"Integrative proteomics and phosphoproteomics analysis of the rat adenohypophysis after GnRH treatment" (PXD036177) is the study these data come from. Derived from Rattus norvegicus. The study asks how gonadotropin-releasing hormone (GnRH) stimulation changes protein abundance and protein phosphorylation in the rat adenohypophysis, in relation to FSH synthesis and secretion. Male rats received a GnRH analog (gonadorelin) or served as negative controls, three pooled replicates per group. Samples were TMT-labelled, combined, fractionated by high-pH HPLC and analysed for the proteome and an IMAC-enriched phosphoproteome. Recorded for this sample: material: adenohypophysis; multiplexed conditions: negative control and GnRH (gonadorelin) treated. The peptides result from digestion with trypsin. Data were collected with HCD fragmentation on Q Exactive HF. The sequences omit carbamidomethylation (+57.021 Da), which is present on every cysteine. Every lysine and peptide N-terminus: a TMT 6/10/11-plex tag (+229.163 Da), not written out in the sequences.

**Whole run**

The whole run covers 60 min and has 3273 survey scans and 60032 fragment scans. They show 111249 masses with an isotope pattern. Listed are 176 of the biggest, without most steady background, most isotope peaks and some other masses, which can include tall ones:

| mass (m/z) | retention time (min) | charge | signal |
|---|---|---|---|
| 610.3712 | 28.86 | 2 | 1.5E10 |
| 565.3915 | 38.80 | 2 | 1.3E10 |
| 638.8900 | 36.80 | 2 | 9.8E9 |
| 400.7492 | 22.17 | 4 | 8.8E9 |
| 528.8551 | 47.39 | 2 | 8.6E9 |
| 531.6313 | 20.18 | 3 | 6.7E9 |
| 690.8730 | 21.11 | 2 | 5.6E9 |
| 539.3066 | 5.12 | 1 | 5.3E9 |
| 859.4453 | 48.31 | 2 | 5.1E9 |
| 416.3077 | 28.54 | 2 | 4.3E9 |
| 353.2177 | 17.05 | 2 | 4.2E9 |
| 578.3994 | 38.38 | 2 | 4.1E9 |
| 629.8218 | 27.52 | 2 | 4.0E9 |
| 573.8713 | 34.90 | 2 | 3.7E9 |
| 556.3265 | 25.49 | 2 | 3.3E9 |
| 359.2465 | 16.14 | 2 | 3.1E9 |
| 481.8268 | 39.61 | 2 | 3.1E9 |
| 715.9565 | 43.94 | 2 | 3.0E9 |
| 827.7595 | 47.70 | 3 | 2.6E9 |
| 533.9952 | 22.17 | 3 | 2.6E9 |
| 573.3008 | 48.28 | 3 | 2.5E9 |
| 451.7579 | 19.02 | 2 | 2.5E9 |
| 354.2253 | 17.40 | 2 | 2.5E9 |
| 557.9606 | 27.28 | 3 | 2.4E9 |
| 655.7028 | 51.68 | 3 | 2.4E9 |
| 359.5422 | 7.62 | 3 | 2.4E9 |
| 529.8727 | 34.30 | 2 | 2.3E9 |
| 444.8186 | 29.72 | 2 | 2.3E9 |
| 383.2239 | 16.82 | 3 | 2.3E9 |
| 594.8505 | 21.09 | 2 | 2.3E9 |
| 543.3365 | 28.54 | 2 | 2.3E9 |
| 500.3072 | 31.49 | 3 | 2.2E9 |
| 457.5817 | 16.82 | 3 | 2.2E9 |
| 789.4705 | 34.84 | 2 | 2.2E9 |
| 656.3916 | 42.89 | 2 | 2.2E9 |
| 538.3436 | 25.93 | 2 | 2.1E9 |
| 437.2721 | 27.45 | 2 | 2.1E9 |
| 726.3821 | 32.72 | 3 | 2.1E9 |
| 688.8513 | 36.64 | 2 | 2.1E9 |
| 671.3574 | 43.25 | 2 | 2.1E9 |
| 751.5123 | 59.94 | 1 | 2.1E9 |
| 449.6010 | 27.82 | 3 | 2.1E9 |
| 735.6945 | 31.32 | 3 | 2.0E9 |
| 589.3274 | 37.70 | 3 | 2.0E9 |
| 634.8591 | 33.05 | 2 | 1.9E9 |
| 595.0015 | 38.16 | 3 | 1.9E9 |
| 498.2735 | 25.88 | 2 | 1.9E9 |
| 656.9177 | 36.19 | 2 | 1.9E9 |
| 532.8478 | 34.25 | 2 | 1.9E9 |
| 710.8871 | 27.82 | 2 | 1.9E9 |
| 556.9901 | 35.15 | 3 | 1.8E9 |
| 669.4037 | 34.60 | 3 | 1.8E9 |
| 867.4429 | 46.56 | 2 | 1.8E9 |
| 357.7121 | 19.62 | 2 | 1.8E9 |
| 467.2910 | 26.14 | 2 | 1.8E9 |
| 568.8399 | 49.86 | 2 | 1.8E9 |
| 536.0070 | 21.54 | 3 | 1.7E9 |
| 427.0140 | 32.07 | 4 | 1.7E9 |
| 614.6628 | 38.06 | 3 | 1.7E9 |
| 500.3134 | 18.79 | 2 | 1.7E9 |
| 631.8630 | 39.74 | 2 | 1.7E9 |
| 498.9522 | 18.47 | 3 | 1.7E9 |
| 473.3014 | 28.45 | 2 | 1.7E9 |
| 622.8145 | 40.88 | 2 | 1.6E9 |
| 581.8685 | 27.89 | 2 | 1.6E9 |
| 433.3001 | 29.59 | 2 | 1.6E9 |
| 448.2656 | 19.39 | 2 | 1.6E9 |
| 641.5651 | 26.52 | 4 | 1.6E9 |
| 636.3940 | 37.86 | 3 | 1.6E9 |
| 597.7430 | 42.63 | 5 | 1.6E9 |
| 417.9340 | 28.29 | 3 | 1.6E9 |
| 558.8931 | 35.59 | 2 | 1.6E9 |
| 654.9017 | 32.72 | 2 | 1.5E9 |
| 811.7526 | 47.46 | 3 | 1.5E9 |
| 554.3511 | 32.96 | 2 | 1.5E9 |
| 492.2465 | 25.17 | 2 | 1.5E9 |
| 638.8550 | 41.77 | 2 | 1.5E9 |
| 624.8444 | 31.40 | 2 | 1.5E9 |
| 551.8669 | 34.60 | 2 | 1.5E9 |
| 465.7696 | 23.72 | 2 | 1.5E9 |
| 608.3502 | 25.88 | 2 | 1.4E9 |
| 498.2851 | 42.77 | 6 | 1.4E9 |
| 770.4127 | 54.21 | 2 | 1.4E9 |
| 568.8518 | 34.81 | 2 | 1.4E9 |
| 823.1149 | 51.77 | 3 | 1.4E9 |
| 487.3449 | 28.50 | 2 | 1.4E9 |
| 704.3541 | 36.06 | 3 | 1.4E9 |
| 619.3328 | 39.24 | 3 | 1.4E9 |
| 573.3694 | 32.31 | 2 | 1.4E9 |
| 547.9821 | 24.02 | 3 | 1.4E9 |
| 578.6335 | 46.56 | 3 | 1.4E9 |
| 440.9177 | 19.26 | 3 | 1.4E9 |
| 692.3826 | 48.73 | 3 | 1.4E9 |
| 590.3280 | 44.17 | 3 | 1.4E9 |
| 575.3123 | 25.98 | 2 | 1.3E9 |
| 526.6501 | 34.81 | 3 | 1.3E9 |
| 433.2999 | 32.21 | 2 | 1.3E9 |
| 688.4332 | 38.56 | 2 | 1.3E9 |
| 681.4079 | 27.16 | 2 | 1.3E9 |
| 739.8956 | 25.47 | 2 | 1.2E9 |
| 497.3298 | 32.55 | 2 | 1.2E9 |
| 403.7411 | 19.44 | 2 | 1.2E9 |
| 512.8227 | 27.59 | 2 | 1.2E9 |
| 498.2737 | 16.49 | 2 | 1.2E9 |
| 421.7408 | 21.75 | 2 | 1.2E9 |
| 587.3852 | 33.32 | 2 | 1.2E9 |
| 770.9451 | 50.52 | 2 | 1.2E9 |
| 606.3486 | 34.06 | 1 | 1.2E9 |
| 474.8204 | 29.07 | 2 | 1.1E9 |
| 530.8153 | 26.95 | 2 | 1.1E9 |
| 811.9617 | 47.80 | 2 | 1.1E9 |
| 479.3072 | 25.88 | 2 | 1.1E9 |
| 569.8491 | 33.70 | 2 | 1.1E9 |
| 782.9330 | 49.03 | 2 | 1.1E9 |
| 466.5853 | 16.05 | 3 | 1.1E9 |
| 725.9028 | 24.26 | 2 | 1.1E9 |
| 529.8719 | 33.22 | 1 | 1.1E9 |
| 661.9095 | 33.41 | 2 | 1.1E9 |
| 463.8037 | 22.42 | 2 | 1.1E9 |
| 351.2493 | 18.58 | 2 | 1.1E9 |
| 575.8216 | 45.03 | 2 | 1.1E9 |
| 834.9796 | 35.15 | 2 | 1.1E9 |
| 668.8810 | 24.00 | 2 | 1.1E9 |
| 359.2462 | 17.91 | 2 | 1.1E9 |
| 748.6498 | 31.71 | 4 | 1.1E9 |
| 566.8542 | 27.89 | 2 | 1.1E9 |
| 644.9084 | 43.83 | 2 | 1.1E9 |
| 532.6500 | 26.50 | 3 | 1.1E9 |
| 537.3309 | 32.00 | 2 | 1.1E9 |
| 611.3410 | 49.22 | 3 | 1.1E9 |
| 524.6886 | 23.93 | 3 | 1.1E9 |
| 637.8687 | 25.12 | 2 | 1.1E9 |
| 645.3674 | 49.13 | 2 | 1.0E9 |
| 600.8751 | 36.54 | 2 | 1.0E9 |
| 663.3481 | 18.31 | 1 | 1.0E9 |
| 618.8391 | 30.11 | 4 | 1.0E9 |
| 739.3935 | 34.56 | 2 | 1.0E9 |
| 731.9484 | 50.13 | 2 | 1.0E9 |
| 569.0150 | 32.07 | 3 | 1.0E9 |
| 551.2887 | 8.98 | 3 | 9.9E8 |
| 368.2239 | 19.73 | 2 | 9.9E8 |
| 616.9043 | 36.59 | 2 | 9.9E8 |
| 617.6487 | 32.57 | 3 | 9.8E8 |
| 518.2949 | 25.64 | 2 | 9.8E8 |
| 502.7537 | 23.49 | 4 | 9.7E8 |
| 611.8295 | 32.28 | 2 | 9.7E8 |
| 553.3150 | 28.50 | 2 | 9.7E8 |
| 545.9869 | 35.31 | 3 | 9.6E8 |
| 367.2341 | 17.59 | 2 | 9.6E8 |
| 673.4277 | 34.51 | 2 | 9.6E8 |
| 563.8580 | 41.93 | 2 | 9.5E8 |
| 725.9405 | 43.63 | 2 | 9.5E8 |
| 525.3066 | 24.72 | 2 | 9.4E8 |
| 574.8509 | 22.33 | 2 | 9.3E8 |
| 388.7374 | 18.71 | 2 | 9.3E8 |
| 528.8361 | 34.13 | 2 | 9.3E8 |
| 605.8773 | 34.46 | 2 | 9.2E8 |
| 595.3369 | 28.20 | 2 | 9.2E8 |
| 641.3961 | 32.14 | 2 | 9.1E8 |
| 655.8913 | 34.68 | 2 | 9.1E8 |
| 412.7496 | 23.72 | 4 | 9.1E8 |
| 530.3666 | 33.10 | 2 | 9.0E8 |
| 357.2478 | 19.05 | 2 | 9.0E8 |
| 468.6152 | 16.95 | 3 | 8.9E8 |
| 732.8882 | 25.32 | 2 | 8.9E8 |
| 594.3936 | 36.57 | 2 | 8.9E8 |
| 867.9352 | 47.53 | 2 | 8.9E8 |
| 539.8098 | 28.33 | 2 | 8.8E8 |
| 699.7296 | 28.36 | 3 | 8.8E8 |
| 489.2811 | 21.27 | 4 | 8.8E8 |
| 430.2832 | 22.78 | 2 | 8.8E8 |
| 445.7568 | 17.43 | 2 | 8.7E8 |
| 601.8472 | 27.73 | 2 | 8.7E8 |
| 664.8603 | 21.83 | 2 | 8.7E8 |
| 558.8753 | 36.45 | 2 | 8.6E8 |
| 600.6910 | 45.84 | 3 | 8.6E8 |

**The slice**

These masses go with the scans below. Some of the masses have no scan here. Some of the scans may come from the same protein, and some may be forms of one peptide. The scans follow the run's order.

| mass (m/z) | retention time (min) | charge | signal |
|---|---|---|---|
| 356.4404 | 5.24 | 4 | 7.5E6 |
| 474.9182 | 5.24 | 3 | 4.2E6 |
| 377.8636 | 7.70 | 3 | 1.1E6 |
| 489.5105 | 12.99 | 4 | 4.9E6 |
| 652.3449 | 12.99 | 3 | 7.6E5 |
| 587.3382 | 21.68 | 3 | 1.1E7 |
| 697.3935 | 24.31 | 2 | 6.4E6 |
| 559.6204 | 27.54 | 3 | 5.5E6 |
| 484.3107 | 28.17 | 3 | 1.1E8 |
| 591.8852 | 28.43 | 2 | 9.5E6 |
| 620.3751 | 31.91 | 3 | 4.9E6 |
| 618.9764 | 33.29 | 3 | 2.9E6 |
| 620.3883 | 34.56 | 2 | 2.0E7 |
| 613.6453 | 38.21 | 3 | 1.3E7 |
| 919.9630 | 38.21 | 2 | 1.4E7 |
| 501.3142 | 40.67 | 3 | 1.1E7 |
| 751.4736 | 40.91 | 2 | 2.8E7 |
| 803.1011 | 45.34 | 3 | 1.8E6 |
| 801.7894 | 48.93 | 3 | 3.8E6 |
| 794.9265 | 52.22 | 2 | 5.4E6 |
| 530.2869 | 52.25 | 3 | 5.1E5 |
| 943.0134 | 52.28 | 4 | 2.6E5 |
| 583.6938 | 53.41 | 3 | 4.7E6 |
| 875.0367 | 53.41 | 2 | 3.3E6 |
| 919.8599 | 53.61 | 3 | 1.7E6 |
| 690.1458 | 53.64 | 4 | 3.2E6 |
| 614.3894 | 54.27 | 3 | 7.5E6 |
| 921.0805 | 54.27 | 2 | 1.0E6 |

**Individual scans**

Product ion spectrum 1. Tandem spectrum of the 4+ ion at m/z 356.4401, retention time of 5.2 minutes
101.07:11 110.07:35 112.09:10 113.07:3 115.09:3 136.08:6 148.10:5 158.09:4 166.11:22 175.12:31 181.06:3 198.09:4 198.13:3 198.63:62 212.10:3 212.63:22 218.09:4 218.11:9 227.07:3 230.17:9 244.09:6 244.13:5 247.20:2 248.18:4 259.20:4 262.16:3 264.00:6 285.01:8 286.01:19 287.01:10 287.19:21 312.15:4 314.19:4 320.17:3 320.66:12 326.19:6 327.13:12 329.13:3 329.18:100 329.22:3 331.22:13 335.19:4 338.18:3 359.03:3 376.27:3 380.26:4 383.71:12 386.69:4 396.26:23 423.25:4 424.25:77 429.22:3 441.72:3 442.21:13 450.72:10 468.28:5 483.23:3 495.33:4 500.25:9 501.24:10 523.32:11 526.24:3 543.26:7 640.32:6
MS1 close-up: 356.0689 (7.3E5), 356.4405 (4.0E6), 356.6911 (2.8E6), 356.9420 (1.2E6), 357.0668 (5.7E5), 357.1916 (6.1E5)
Rank 1: GHVQDPNDRR (prob. 0.99)
Peak labels: y1 at 175.12 | y2 at 331.22 | y2++ at 166.11 | y5++ at 329.18 | y6++ at 386.69 | y7++ at 450.72 | y8++ at 500.25 | b1 at 287.19 | b2 at 424.25 | b2++ at 212.63 | b3 at 523.32 | b3++ at 262.16 | b4++ at 326.19 | b5++ at 383.71 | y1-NH3 at 158.09 | y2-NH3 at 314.19 | y3-NH3 at 429.22 | y4-NH3 at 543.26 | y5-NH3 at 640.32 | y5-H2O++ at 320.17 | y5-NH3++ at 320.66 | y7-H2O++ at 441.72 | y7-NH3++ at 442.21 | a1 at 259.20 | a2 at 396.26 | a3 at 495.33 | int(PN) at 212.10 | int(QD) at 244.09 | int(DPN) at 327.13 | int(PNDR) at 483.23 | immonium Q at 101.07 | immonium H at 110.07 | immonium R-NH3 at 112.09 | tag ion at 230.17

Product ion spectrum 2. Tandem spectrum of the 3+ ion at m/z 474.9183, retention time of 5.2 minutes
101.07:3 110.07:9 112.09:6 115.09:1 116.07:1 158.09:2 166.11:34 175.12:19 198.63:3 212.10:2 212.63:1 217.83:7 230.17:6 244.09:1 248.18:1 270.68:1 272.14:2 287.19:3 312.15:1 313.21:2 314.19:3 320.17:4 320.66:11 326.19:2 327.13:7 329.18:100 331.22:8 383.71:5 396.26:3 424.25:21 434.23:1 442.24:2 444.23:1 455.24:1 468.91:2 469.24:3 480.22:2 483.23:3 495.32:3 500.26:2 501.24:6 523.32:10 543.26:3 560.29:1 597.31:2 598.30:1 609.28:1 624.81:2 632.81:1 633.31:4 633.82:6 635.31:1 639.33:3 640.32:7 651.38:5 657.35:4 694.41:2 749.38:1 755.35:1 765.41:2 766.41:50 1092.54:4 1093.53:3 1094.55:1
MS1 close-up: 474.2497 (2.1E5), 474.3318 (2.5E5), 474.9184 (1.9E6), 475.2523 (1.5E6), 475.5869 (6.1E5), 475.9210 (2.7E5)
The same neutral mass as scan 1, in a different charge state and at about the same time. Shared peaks include scan 1's b3, b4++, b5++, y1, y2, y2++, y5++ and y8++.
Rank 1: GHVQDPNDRR (prob. 0.99)
Peak labels: y1 at 175.12 | y2 at 331.22 | y2++ at 166.11 | y4 at 560.29 | y5 at 657.35 | y5++ at 329.18 | y8++ at 500.26 | b1 at 287.19 | b2 at 424.25 | b2++ at 212.63 | b3 at 523.32 | b4 at 651.38 | b4++ at 326.19 | b5 at 766.41 | b5++ at 383.71 | b8 at 1092.54 | b9++ at 624.81 | y1-NH3 at 158.09 | y2-H2O at 313.21 | y2-NH3 at 314.19 | y4-NH3 at 543.26 | y4-NH3++ at 272.14 | y5-H2O at 639.33 | y5-NH3 at 640.32 | y5-H2O++ at 320.17 | y5-NH3++ at 320.66 | y6-NH3 at 755.35 | b5-NH3 at 749.38 | a2 at 396.26 | a3 at 495.32 | p-H2O+++ at 468.91 | p-NH3+++ at 469.24 | int(PN) at 212.10 | int(QD) at 244.09 | int(DPN) at 327.13 | int(HVQD) at 480.22 | int(PNDR) at 483.23 | immonium Q at 101.07 | immonium H at 110.07 | immonium R-NH3 at 112.09 | tag ion at 230.17

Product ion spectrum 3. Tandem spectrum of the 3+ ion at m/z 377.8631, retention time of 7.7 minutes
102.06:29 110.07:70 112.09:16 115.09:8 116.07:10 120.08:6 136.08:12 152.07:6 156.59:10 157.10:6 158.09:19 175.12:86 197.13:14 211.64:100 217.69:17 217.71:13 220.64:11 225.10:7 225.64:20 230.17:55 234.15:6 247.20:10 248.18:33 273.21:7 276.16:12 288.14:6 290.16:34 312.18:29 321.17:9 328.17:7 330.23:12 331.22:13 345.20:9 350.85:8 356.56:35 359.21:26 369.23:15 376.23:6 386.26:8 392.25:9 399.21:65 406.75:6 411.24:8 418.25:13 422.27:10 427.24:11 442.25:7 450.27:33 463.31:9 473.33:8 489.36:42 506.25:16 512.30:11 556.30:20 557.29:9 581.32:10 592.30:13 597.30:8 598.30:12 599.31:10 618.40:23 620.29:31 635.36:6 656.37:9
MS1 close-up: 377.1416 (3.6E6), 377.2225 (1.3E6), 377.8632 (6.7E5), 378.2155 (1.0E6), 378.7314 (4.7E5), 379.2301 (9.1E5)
Rank 1: EM[Oxidation]NLSHR (prob. 0.90)
Peak labels: y1 at 175.12 | y2 at 312.18 | y2++ at 156.59 | y3 at 399.21 | y4 at 512.30 | b1 at 359.21 | b2 at 506.25 | b3 at 620.29 | y1-NH3 at 158.09 | b2-CH4SO at 442.25 | b3-CH4SO at 556.30 | a1 at 331.22 | a3 at 592.30 | immonium E at 102.06 | immonium H at 110.07 | immonium R-NH3 at 112.09 | tag ion at 230.17

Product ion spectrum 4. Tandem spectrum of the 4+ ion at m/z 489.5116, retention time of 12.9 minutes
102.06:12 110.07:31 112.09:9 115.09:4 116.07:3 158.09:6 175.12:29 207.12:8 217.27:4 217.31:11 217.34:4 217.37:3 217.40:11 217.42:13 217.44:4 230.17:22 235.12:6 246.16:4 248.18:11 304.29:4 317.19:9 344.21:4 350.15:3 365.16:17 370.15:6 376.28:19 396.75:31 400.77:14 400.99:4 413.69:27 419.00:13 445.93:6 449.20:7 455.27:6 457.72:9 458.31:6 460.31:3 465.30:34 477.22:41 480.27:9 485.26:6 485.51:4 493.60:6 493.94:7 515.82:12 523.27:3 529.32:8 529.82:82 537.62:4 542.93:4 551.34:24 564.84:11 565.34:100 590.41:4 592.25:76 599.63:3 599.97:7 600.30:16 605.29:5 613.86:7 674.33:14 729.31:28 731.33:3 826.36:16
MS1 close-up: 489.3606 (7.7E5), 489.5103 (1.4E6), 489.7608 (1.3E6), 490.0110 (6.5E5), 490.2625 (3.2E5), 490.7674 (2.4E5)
Rank 1: VNKEEAPHDCAAR (prob. 0.99)
Peak labels: y1 at 175.12 | y2 at 246.16 | y3 at 317.19 | y4 at 477.22 | y5 at 592.25 | y6 at 729.31 | y6++ at 365.16 | y7 at 826.36 | y7++ at 413.69 | y8++ at 449.20 | y12+++ at 542.93 | b3++ at 400.77 | b4++ at 465.30 | b5++ at 529.82 | b6++ at 565.34 | b7++ at 613.86 | b8+++ at 455.27 | b9+++ at 493.60 | y1-NH3 at 158.09 | p-NH3++++ at 485.26 | int(PH-CO) at 207.12 | int(PH) at 235.12 | int(PHD) at 350.15 | immonium E at 102.06 | immonium H at 110.07 | immonium R-NH3 at 112.09 | tag ion at 230.17 | p-NH3++++ isotope at 485.51 | b9+++ isotope at 493.94

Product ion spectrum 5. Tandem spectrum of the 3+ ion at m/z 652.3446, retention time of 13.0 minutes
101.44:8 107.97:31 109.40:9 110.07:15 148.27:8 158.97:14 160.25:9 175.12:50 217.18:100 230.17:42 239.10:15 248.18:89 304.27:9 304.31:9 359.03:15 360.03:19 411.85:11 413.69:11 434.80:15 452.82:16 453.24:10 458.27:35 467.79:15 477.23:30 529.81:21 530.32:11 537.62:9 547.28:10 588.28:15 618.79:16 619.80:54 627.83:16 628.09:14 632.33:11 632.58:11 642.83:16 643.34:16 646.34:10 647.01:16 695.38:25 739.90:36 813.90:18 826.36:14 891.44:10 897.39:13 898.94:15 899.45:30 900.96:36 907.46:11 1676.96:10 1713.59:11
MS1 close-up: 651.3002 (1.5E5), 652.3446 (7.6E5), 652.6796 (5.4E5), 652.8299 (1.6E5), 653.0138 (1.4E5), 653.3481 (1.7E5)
Same neutral mass as scan 4, at another charge and at about the same time. Shared peaks include that scan's b5++, y1, y4, y7 and y7++.
Rank 1: VNKEEAPHDCAAR (prob. 0.90)
Peak labels: y1 at 175.12 | y4 at 477.23 | y7 at 826.36 | y7++ at 413.69 | y8 at 897.39 | y12++ at 813.90 | b5++ at 529.81 | b9++ at 739.90 | p-H2O+++ at 646.34 | immonium H at 110.07 | tag ion at 230.17

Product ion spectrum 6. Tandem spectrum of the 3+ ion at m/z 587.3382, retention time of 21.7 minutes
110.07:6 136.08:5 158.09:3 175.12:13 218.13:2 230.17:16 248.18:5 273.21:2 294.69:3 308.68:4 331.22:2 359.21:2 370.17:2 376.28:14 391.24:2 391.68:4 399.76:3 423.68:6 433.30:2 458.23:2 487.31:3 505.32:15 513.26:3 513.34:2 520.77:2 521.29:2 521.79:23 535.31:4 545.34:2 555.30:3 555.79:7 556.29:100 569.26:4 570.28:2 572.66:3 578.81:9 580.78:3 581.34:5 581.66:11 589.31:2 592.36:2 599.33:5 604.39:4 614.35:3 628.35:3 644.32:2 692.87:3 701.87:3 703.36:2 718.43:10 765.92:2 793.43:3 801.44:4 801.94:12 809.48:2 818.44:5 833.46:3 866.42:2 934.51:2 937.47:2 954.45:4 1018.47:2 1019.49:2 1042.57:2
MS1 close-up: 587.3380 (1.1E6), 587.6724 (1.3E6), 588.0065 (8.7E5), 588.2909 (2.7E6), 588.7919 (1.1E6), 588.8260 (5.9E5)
Rank 1: TREPITDNVEK (prob. 0.99)
Peak labels: y1 at 376.28 | y2 at 505.32 | y3 at 604.39 | y4 at 718.43 | y5 at 833.46 | y6 at 934.51 | b1 at 331.22 | b3++ at 308.68 | b7 at 1042.57 | b7++ at 521.79 | b8++ at 578.81 | b9++ at 628.35 | b10++ at 692.87 | y2-H2O at 487.31 | b3-NH3 at 599.33 | p-H2O+++ at 581.34 | p-NH3+++ at 581.66 | tag ion at 230.17

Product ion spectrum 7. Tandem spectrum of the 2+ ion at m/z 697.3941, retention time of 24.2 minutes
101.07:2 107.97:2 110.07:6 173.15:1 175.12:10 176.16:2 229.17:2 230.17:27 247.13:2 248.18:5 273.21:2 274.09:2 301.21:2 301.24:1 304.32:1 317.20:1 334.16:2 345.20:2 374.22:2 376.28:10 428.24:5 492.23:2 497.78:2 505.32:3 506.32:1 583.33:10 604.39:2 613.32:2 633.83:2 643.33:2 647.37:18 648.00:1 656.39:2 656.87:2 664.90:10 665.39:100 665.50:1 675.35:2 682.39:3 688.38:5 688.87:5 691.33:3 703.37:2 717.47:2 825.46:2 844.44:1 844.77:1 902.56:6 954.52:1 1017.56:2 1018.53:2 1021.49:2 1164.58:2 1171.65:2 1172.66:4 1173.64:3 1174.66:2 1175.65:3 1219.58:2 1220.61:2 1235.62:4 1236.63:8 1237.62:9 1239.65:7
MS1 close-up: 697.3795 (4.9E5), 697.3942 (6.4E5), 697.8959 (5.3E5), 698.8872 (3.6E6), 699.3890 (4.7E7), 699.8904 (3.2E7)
Rank 1: M[Oxidation]DGQLVEK (prob. 0.90)
Peak labels: y1 at 376.28 | y2 at 505.32 | y3 at 604.39 | y4 at 717.47 | y6 at 902.56 | y7 at 1017.56 | b2 at 492.23 | b7 at 1018.53 | b2-CH4SO at 428.24 | b4-CH4SO at 613.32 | b6-CH4SO at 825.46 | p-CH4SO++ at 665.39 | p-H2O++ at 688.38 | p-NH3++ at 688.87 | immonium Q at 101.07 | tag ion at 230.17

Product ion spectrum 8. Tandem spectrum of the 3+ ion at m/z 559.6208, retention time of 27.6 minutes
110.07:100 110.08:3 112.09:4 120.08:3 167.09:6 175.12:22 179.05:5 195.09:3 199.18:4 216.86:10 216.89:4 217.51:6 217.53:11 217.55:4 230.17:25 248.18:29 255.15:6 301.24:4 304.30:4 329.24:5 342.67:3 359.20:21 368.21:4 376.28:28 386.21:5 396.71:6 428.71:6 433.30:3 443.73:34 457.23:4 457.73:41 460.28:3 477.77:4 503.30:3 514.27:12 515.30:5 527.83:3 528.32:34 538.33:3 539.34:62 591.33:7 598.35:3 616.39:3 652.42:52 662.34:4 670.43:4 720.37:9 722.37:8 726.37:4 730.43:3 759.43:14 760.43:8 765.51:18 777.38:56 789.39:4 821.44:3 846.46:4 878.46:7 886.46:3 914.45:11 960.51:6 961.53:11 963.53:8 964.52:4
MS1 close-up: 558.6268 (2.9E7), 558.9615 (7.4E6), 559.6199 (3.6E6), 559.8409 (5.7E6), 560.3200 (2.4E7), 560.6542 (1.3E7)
Rank 1: VDAM[Oxidation]HGVMGPYVR (prob. 0.99)
Peak labels: y1 at 175.12 | y5 at 591.33 | y6 at 722.37 | y7 at 821.44 | y8 at 878.46 | b1 at 329.24 | b3 at 515.30 | b4 at 662.34 | b6++ at 428.71 | a1 at 301.24 | immonium H at 110.07 | immonium R-NH3 at 112.09 | tag ion at 230.17

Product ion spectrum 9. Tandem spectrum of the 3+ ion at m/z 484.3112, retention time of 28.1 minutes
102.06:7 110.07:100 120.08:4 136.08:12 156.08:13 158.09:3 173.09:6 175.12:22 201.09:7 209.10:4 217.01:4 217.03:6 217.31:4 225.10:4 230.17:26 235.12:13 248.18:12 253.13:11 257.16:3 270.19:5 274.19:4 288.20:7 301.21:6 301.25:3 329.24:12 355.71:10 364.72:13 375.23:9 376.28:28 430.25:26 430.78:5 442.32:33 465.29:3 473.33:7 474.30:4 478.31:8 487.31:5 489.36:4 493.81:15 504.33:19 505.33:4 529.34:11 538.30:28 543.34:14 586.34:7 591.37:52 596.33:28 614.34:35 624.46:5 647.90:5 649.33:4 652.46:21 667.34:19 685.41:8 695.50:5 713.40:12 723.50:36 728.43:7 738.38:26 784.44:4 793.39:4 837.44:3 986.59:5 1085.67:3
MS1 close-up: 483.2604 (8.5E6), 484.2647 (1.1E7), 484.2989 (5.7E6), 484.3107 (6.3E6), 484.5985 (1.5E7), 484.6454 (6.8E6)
Rank 1: VLPLAHSQK (prob. 0.99)
Peak labels: y1 at 376.28 | y2 at 504.33 | y3 at 591.37 | y4 at 728.43 | y4++ at 364.72 | b1 at 329.24 | b2 at 442.32 | b4 at 652.46 | b5 at 723.50 | b6++ at 430.78 | b7++ at 474.30 | y2-NH3 at 487.31 | y4-H2O++ at 355.71 | b7-H2O++ at 465.29 | a1 at 301.25 | a4 at 624.46 | a5 at 695.50 | p-H2O+++ at 478.31 | int(AH) at 209.10 | int(HS) at 225.10 | immonium H at 110.07 | tag ion at 230.17
Another precursor seems to contribute: AEPSVAEYTVR [z=3] - y1 at 175.12 | y2 at 274.19 | y3 at 375.23 | b2 at 430.25 | y4 at 538.30 | b4 at 614.34 | y5 at 667.34 | b5 at 713.40 | y6 at 738.38 | b6 at 784.44

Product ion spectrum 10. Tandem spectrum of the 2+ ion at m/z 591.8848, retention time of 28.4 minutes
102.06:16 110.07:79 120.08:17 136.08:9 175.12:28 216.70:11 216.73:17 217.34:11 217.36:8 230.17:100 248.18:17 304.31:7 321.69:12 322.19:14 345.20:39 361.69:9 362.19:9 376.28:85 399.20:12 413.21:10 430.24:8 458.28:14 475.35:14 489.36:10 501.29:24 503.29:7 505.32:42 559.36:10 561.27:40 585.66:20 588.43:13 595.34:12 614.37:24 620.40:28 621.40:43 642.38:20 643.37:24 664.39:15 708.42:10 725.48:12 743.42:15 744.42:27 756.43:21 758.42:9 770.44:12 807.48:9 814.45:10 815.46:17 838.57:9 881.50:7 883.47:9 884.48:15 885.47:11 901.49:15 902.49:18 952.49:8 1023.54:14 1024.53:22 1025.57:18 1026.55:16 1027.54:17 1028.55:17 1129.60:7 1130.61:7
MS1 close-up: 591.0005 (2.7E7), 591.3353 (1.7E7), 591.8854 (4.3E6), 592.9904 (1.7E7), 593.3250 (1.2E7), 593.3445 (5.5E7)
Rank 1: no confident match
A peptide near this m/z would explain some peaks: DGVIEASINHEK [z=3] - y1 at 376.28 | b3 at 501.29 | y2 at 505.32 | b4 at 614.37 | y3 at 642.38 | b5 at 743.42 | b6 at 814.45 | b7 at 901.49

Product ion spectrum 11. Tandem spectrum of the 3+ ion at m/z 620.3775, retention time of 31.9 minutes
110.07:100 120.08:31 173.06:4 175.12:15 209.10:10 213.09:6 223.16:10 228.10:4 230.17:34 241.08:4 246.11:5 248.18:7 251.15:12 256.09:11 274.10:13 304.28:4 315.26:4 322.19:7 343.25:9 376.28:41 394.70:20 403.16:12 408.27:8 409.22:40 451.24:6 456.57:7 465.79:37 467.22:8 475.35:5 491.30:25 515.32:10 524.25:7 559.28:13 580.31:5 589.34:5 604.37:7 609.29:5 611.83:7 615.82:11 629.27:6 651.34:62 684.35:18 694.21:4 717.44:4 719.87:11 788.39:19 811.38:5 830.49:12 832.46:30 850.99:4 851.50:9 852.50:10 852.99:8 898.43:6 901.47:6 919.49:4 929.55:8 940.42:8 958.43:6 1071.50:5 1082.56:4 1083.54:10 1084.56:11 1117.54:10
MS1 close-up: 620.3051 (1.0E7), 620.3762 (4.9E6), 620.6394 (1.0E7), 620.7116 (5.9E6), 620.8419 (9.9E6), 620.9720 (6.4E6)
Rank 1: LKDDVPEEVK (prob. 0.99)
Peak labels: y1 at 376.28 | y2 at 475.35 | y5 at 830.49 | y6 at 929.55 | y8++ at 580.31 | b1 at 343.25 | b3++ at 408.27 | b4++ at 465.79 | b5++ at 515.32 | a1 at 315.26 | tag ion at 230.17

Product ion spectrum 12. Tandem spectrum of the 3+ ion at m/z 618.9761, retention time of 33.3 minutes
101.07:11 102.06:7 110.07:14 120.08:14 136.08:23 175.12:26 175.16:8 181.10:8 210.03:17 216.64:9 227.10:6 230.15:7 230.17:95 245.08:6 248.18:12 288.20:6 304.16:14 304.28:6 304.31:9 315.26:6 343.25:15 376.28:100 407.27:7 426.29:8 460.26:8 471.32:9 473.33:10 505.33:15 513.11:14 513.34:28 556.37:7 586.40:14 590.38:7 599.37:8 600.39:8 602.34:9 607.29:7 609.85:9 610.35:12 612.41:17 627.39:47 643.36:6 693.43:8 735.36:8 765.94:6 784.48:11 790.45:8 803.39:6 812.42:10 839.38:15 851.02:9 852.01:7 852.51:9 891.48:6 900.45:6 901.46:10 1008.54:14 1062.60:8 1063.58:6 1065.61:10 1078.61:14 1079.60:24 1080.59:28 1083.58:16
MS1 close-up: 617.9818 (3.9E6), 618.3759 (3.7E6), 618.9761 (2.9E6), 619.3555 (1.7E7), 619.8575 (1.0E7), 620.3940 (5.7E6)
Rank 1: TEM[Oxidation]QDNTYPEILR (prob. 0.99)
Peak labels: y1 at 175.12 | y2 at 288.20 | y5 at 627.39 | y6 at 790.45 | b2 at 460.26 | b3 at 607.29 | b4 at 735.36 | y5-NH3 at 610.35 | immonium Q at 101.07 | immonium E at 102.06 | immonium Y at 136.08 | tag ion at 230.17

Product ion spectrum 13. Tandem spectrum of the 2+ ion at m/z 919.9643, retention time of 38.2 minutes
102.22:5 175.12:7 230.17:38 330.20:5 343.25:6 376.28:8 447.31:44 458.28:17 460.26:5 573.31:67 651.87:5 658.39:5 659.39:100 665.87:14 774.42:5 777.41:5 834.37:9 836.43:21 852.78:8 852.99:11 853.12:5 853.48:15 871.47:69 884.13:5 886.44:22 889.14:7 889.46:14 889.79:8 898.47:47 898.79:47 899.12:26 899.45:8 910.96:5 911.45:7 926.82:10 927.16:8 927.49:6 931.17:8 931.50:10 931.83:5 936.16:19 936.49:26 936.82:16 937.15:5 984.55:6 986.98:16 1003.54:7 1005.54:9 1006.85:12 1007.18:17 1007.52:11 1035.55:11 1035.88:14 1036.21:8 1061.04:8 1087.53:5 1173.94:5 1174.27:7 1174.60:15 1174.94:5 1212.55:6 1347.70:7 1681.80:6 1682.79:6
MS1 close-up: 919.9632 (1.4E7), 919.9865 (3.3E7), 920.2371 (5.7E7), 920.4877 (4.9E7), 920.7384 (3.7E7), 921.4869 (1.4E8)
Rank 1: TEMQDNTYPEILR (prob. 0.90)
Peak labels: y1 at 175.12 | y8 at 1005.54 | b2 at 460.26 | b8 at 1212.55 | p-H2O++ at 910.96 | p-NH3++ at 911.45 | tag ion at 230.17

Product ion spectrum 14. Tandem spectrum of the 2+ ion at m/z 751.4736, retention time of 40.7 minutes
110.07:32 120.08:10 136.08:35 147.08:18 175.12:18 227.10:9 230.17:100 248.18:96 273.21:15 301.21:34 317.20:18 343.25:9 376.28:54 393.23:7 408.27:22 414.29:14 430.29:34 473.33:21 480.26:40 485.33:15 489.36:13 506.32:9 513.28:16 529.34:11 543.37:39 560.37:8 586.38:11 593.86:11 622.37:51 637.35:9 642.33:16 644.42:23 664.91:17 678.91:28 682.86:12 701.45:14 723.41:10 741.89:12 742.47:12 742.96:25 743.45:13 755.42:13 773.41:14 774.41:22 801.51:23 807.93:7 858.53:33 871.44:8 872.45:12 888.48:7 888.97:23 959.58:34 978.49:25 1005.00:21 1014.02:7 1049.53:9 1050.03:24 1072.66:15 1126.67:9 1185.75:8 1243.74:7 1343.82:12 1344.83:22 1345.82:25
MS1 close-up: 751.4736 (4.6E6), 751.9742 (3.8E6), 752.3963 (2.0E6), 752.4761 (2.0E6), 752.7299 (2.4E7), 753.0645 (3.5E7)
Rank 1: SLLTGPSQLK (prob. 0.99)
Peak labels: y1 at 376.28 | y2 at 489.36 | y5 at 801.51 | y6 at 858.53 | y7 at 959.58 | y8 at 1072.66 | y9 at 1185.75 | b1 at 317.20 | b2 at 430.29 | b3 at 543.37 | b4 at 644.42 | b5 at 701.45 | b9 at 1126.67 | p-H2O++ at 742.47 | p-NH3++ at 742.96 | tag ion at 230.17

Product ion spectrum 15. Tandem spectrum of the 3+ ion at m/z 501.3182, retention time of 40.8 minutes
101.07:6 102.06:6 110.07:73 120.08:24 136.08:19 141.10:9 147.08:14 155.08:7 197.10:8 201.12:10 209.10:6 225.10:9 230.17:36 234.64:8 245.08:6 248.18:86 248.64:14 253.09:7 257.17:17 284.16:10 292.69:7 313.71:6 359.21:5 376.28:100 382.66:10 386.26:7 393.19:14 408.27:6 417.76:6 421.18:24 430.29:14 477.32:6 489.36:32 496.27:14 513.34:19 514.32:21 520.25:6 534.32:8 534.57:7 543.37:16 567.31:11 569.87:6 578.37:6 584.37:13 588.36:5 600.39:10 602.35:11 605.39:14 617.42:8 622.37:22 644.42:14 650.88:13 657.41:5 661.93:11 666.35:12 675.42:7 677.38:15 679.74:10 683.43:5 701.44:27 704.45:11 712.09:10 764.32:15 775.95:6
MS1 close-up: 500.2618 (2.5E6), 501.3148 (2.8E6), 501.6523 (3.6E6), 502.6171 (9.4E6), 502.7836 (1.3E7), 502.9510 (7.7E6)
Same neutral mass as scan 14, at another charge and at about the same time. Recurring here: scan 14's b2, b3, b4, b5, y1 and y2.
Rank 1: SLLTGPSQLK (prob. 0.99)
Peak labels: y1 at 376.28 | y2 at 489.36 | y3 at 617.42 | y4 at 704.45 | b2 at 430.29 | b3 at 543.37 | b4 at 644.42 | b5 at 701.44 | y3-NH3 at 600.39 | y9-H2O++ at 584.37 | b5-H2O at 683.43 | immonium Q at 101.07 | tag ion at 230.17

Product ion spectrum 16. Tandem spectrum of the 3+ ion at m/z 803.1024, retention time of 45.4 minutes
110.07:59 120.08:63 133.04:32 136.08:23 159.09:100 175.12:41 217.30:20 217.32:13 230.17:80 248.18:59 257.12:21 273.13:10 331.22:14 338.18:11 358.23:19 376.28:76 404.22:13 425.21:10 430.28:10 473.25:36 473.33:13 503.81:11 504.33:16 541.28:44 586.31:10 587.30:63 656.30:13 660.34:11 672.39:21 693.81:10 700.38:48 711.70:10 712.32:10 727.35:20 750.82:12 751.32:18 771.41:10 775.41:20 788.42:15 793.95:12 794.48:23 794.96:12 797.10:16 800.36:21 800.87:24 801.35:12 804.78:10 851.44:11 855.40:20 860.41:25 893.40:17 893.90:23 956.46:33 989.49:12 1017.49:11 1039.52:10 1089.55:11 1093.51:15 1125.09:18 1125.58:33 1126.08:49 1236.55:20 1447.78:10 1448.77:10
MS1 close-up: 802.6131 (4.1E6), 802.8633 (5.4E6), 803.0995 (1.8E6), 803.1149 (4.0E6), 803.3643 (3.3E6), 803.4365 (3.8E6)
Rank 1: no confident match

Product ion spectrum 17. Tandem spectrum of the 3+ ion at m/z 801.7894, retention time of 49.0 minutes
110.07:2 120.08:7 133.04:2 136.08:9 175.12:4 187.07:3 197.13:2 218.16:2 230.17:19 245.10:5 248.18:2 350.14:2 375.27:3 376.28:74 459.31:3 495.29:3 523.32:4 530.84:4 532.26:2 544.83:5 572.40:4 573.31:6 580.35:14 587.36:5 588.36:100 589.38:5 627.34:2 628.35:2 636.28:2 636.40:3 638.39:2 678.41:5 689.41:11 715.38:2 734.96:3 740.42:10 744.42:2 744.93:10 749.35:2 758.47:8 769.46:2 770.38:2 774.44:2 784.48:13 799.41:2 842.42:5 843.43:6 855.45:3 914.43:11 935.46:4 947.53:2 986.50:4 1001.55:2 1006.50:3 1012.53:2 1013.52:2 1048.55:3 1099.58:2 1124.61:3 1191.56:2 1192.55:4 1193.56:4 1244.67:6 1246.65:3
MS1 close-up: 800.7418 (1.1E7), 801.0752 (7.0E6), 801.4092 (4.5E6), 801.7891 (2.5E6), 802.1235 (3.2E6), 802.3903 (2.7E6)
Rank 1: LKECVAPVLSVLTECAR (prob. 0.90)
Peak labels: y1 at 175.12 | y5 at 636.28 | y6 at 749.35 | y8 at 935.46 | y9 at 1048.55 | y11 at 1244.67 | b4++ at 495.29 | b5++ at 544.83 | b6++ at 580.35 | b8++ at 678.41 | b9++ at 734.96 | y15-H2O++ at 843.43 | b10-H2O++ at 769.46 | immonium C(cam) at 133.04 | tag ion at 230.17
Another precursor seems to contribute: DVEPEDPM[Oxidation]FLMDPFAIHR [z=3] - b3 at 573.31 | y6 at 740.42 | b5 at 799.41 | y7 at 855.45 | b6 at 914.43 | y8 at 986.50 | y10 at 1246.65

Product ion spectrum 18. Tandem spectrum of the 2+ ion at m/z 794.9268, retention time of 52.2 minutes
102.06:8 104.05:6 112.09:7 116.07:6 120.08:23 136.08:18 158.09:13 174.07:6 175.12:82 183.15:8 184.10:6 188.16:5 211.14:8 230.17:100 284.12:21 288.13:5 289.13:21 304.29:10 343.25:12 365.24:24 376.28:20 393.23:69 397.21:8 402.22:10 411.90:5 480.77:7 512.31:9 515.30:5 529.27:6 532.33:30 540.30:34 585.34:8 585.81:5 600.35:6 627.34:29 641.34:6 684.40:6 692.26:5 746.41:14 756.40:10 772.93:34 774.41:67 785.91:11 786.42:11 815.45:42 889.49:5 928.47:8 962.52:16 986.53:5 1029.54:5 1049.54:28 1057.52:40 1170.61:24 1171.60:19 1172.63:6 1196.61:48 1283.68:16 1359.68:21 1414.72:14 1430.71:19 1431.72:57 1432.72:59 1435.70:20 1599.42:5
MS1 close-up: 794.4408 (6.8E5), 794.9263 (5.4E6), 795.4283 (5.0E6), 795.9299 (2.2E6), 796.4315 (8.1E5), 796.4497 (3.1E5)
Rank 1: YFSFPGELLMR (prob. 0.99)
Peak labels: y1 at 175.12 | y4 at 532.33 | y7 at 815.45 | y8 at 962.52 | y9 at 1049.54 | y10 at 1196.61 | b1 at 393.23 | b2 at 540.30 | b3 at 627.34 | b4 at 774.41 | b6 at 928.47 | b7 at 1057.52 | b8 at 1170.61 | b9 at 1283.68 | b10 at 1414.72 | y1-NH3 at 158.09 | y2-NH3 at 289.13 | y3-NH3 at 402.22 | y4-NH3 at 515.30 | b4-H2O at 756.40 | a1 at 365.24 | a2 at 512.31 | a4 at 746.41 | p-H2O++ at 785.91 | p-NH3++ at 786.42 | int(PGE) at 284.12 | int(PGEL) at 397.21 | int(PGELLM) at 641.34 | immonium E at 102.06 | immonium M at 104.05 | immonium R-NH3 at 112.09 | immonium F at 120.08 | immonium Y at 136.08 | tag ion at 230.17

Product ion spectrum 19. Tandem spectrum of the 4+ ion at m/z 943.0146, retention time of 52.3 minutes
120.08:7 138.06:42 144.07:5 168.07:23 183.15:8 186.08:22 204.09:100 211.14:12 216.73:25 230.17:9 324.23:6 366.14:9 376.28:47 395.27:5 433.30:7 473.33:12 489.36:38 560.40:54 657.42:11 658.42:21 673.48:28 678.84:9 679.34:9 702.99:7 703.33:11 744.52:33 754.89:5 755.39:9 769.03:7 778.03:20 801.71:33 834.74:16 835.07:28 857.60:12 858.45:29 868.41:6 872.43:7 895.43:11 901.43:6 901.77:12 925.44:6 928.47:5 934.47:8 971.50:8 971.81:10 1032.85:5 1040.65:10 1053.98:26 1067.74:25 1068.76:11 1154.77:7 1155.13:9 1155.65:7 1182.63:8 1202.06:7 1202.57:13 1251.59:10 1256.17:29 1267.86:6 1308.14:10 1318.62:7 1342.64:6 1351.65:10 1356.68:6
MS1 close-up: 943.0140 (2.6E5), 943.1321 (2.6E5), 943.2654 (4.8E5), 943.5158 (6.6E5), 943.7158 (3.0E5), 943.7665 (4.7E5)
Rank 1: LYAESYERDPSGHDQEPQAVLSPLIAIALK (prob. 0.90)
Peak labels: y1 at 376.28 | y2 at 489.36 | y3 at 560.40 | y4 at 673.48 | y5 at 744.52 | y6 at 857.60 | y8 at 1067.74 | y9 at 1154.77 | y10 at 1267.86 | b9++ at 678.84 | b14++ at 925.44 | b16++ at 1053.98 | b16+++ at 702.99 | b18+++ at 778.03 | b19++ at 1202.06 | b19+++ at 801.71 | b20++ at 1251.59 | b20+++ at 834.74 | b21++ at 1308.14 | b21+++ at 872.43 | b22++ at 1351.65 | b22+++ at 901.43 | b26+++ at 1032.85 | b22-H2O++ at 1342.64 | int(PL-CO) at 183.15 | int(PL) at 211.14 | int(PLI) at 324.23 | int(PLIA) at 395.27 | tag ion at 230.17 | b9++ isotope at 679.34 | b16+++ isotope at 703.33 | b20+++ isotope at 835.07 | b22+++ isotope at 901.77 | b19++ isotope at 1202.57

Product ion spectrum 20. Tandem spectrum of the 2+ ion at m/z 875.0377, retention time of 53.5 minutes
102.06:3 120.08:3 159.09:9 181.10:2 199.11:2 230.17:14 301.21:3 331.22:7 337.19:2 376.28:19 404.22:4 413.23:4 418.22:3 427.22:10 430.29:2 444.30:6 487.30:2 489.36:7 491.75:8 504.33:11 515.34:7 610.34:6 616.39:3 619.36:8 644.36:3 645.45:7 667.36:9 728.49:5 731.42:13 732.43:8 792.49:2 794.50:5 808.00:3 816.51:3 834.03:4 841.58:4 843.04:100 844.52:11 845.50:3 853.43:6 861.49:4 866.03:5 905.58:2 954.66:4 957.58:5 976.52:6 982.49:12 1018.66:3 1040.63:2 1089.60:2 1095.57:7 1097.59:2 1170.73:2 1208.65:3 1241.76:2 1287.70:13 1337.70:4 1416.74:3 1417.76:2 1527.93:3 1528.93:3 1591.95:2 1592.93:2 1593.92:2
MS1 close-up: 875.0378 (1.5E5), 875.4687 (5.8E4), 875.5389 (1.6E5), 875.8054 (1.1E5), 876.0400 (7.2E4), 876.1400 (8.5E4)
Rank 1: TLATDILM[Oxidation]GVLK (prob. 0.99)
Peak labels: y1 at 376.28 | y2 at 489.36 | y4 at 645.45 | y5 at 792.49 | y6 at 905.58 | y7 at 1018.66 | b1 at 331.22 | b2 at 444.30 | b3 at 515.34 | b4 at 616.39 | b5 at 731.42 | b7 at 957.58 | y5-CH4SO at 728.49 | y6-CH4SO at 841.58 | y7-CH4SO at 954.66 | y9-CH4SO at 1170.73 | b8-CH4SO at 1040.63 | p-CH4SO++ at 843.04 | p-H2O++ at 866.03 | tag ion at 230.17

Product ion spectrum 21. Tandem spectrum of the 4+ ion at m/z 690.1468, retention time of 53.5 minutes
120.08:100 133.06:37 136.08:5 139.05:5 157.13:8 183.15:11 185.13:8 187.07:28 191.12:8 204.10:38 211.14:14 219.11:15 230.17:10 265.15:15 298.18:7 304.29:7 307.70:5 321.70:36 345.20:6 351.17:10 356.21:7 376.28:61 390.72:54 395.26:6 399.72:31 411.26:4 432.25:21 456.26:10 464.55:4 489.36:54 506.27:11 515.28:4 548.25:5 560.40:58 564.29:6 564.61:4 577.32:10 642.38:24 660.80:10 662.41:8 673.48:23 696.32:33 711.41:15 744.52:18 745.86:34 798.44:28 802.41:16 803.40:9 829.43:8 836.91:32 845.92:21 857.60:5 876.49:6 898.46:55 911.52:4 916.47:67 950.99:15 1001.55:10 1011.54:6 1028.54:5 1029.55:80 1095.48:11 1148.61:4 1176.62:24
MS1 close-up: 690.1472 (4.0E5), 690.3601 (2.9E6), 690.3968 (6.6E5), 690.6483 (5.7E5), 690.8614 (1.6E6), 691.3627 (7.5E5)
Against scan 19, the neutral mass is about 1011.47 Da lighter. Recurring here: scan 19's y1, y2, y3, y4, y5 and y6. Shifted by that mass, divided by the ion's charge: scan 19's b16++ to 548.25 (b8++ here), b19++ to 696.32 (b11++ here), b20++ to 745.86 (b12++ here), b21++ to 802.41 (b13++ here), b22++ to 845.92 (b14++ here).
Rank 1: DPSGHDQEPQAVLSPLIAIALK (prob. 0.99)
Peak labels: y1 at 376.28 | y2 at 489.36 | y3 at 560.40 | y4 at 673.48 | y5 at 744.52 | y6 at 857.60 | b1 at 345.20 | b8 at 1095.48 | b8++ at 548.25 | b10++ at 660.80 | b11++ at 696.32 | b12++ at 745.86 | b13++ at 802.41 | b14++ at 845.92 | b16++ at 950.99 | b14-H2O++ at 836.91 | int(LSP) at 298.18 | int(PLIA) at 395.26 | int(LSPL) at 411.26 | tag ion at 230.17

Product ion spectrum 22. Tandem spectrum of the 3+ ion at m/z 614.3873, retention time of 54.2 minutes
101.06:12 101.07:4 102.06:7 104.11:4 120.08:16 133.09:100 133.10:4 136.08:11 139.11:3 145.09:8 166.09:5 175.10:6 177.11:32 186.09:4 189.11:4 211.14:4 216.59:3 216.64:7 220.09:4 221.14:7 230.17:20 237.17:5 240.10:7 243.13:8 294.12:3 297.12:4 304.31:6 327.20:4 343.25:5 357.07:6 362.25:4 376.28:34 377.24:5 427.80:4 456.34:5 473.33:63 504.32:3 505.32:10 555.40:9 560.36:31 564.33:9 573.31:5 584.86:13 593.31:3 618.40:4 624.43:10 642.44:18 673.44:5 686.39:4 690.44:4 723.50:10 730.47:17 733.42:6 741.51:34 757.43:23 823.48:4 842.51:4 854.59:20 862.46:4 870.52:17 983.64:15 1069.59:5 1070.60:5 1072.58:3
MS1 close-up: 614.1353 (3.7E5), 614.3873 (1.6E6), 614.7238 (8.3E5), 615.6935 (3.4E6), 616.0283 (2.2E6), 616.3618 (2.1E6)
Rank 1: LLVSVLEQGLSPK (prob. 0.99)
Peak labels: y1 at 376.28 | y2 at 473.33 | y2++ at 237.17 | y3 at 560.36 | y4 at 673.44 | y5 at 730.47 | b1 at 343.25 | b2 at 456.34 | b3 at 555.40 | b4 at 642.44 | b5 at 741.51 | b6 at 854.59 | b7 at 983.64 | b4-H2O at 624.43 | b5-H2O at 723.50 | immonium Q at 101.07 | immonium E at 102.06 | tag ion at 230.17

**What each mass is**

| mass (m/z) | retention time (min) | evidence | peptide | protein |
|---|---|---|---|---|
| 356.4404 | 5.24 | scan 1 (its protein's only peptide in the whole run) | GHVQDPNDRR | Naa25 (rests on one peptide) |
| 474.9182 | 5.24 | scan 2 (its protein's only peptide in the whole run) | GHVQDPNDRR | Naa25 (rests on one peptide) |
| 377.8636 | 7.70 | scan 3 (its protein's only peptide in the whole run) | EM[Oxidation]NLSHR | Dhx37 (rests on one peptide) |
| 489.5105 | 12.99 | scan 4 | VNKEEAPHDCAAR | Dcp2 |
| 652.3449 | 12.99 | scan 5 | VNKEEAPHDCAAR | Dcp2 |
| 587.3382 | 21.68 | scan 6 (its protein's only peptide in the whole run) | TREPITDNVEK | Morc2 (rests on one peptide) |
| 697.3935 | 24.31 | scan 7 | M[Oxidation]DGQLVEK | Minpp1 (or a close relative) |
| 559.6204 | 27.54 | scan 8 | VDAM[Oxidation]HGVMGPYVR | Pgm5 |
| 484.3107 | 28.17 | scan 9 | VLPLAHSQK | Minpp1 |
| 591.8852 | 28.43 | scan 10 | unknown | - |
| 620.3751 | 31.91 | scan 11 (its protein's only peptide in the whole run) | LKDDVPEEVK | Cdk5rap1 (rests on one peptide) |
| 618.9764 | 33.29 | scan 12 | TEM[Oxidation]QDNTYPEILR | Dhx15 |
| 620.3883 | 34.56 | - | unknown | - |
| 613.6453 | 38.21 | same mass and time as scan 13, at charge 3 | TEMQDNTYPEILR | Dhx15 |
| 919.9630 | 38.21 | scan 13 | TEMQDNTYPEILR | Dhx15 |
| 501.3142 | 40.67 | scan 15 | SLLTGPSQLK | Pgm5 |
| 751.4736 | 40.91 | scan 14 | SLLTGPSQLK | Pgm5 |
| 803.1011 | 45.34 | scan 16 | unknown | - |
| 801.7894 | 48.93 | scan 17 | LKECVAPVLSVLTECAR | Ric8a |
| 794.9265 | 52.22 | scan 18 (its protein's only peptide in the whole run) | YFSFPGELLMR | Slc1a6 (or a close relative) (rests on one peptide) |
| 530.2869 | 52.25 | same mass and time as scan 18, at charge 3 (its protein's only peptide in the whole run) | YFSFPGELLMR | Slc1a6 (or a close relative) (rests on one peptide) |
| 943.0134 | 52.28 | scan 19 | LYAESYERDPSGHDQEPQAVLSPLIAIALK | Pgm5 |
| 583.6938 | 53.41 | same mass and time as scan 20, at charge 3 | TLATDILM[Oxidation]GVLK | Dhx15 |
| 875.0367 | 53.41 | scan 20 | TLATDILM[Oxidation]GVLK | Dhx15 |
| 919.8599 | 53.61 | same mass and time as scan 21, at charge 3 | DPSGHDQEPQAVLSPLIAIALK | Pgm5 |
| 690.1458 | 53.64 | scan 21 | DPSGHDQEPQAVLSPLIAIALK | Pgm5 |
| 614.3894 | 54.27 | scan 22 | LLVSVLEQGLSPK | Ric8a |
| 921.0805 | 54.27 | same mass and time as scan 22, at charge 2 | LLVSVLEQGLSPK | Ric8a |

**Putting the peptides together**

- Scans 7 and 9: 2 peptides of Multiple inositol polyphosphate phosphatase 1 (Minpp1, O35217). These scans cover residues 136-143 and 436-444 of its 481 residues. 1 of the peptides could also come from a close relative.
- Scans 8, 14, 15, 19 and 21: 4 peptides of Phosphoglucomutase-like protein 5 (Pgm5, D3ZVR9). These scans cover residues 215-224, 227-239 and 521-550 of its 567 residues.
- Scans 12, 13 and 20: 2 peptides of RNA helicase (Dhx15, D3ZD97). These scans cover residues 267-278 and 493-505 of its 796 residues.
- Scans 17 and 22: 2 peptides of Chaperone Ric-8A (Ric8a, Q80ZG1). These scans cover residues 49-61 and 326-342 of its 530 residues.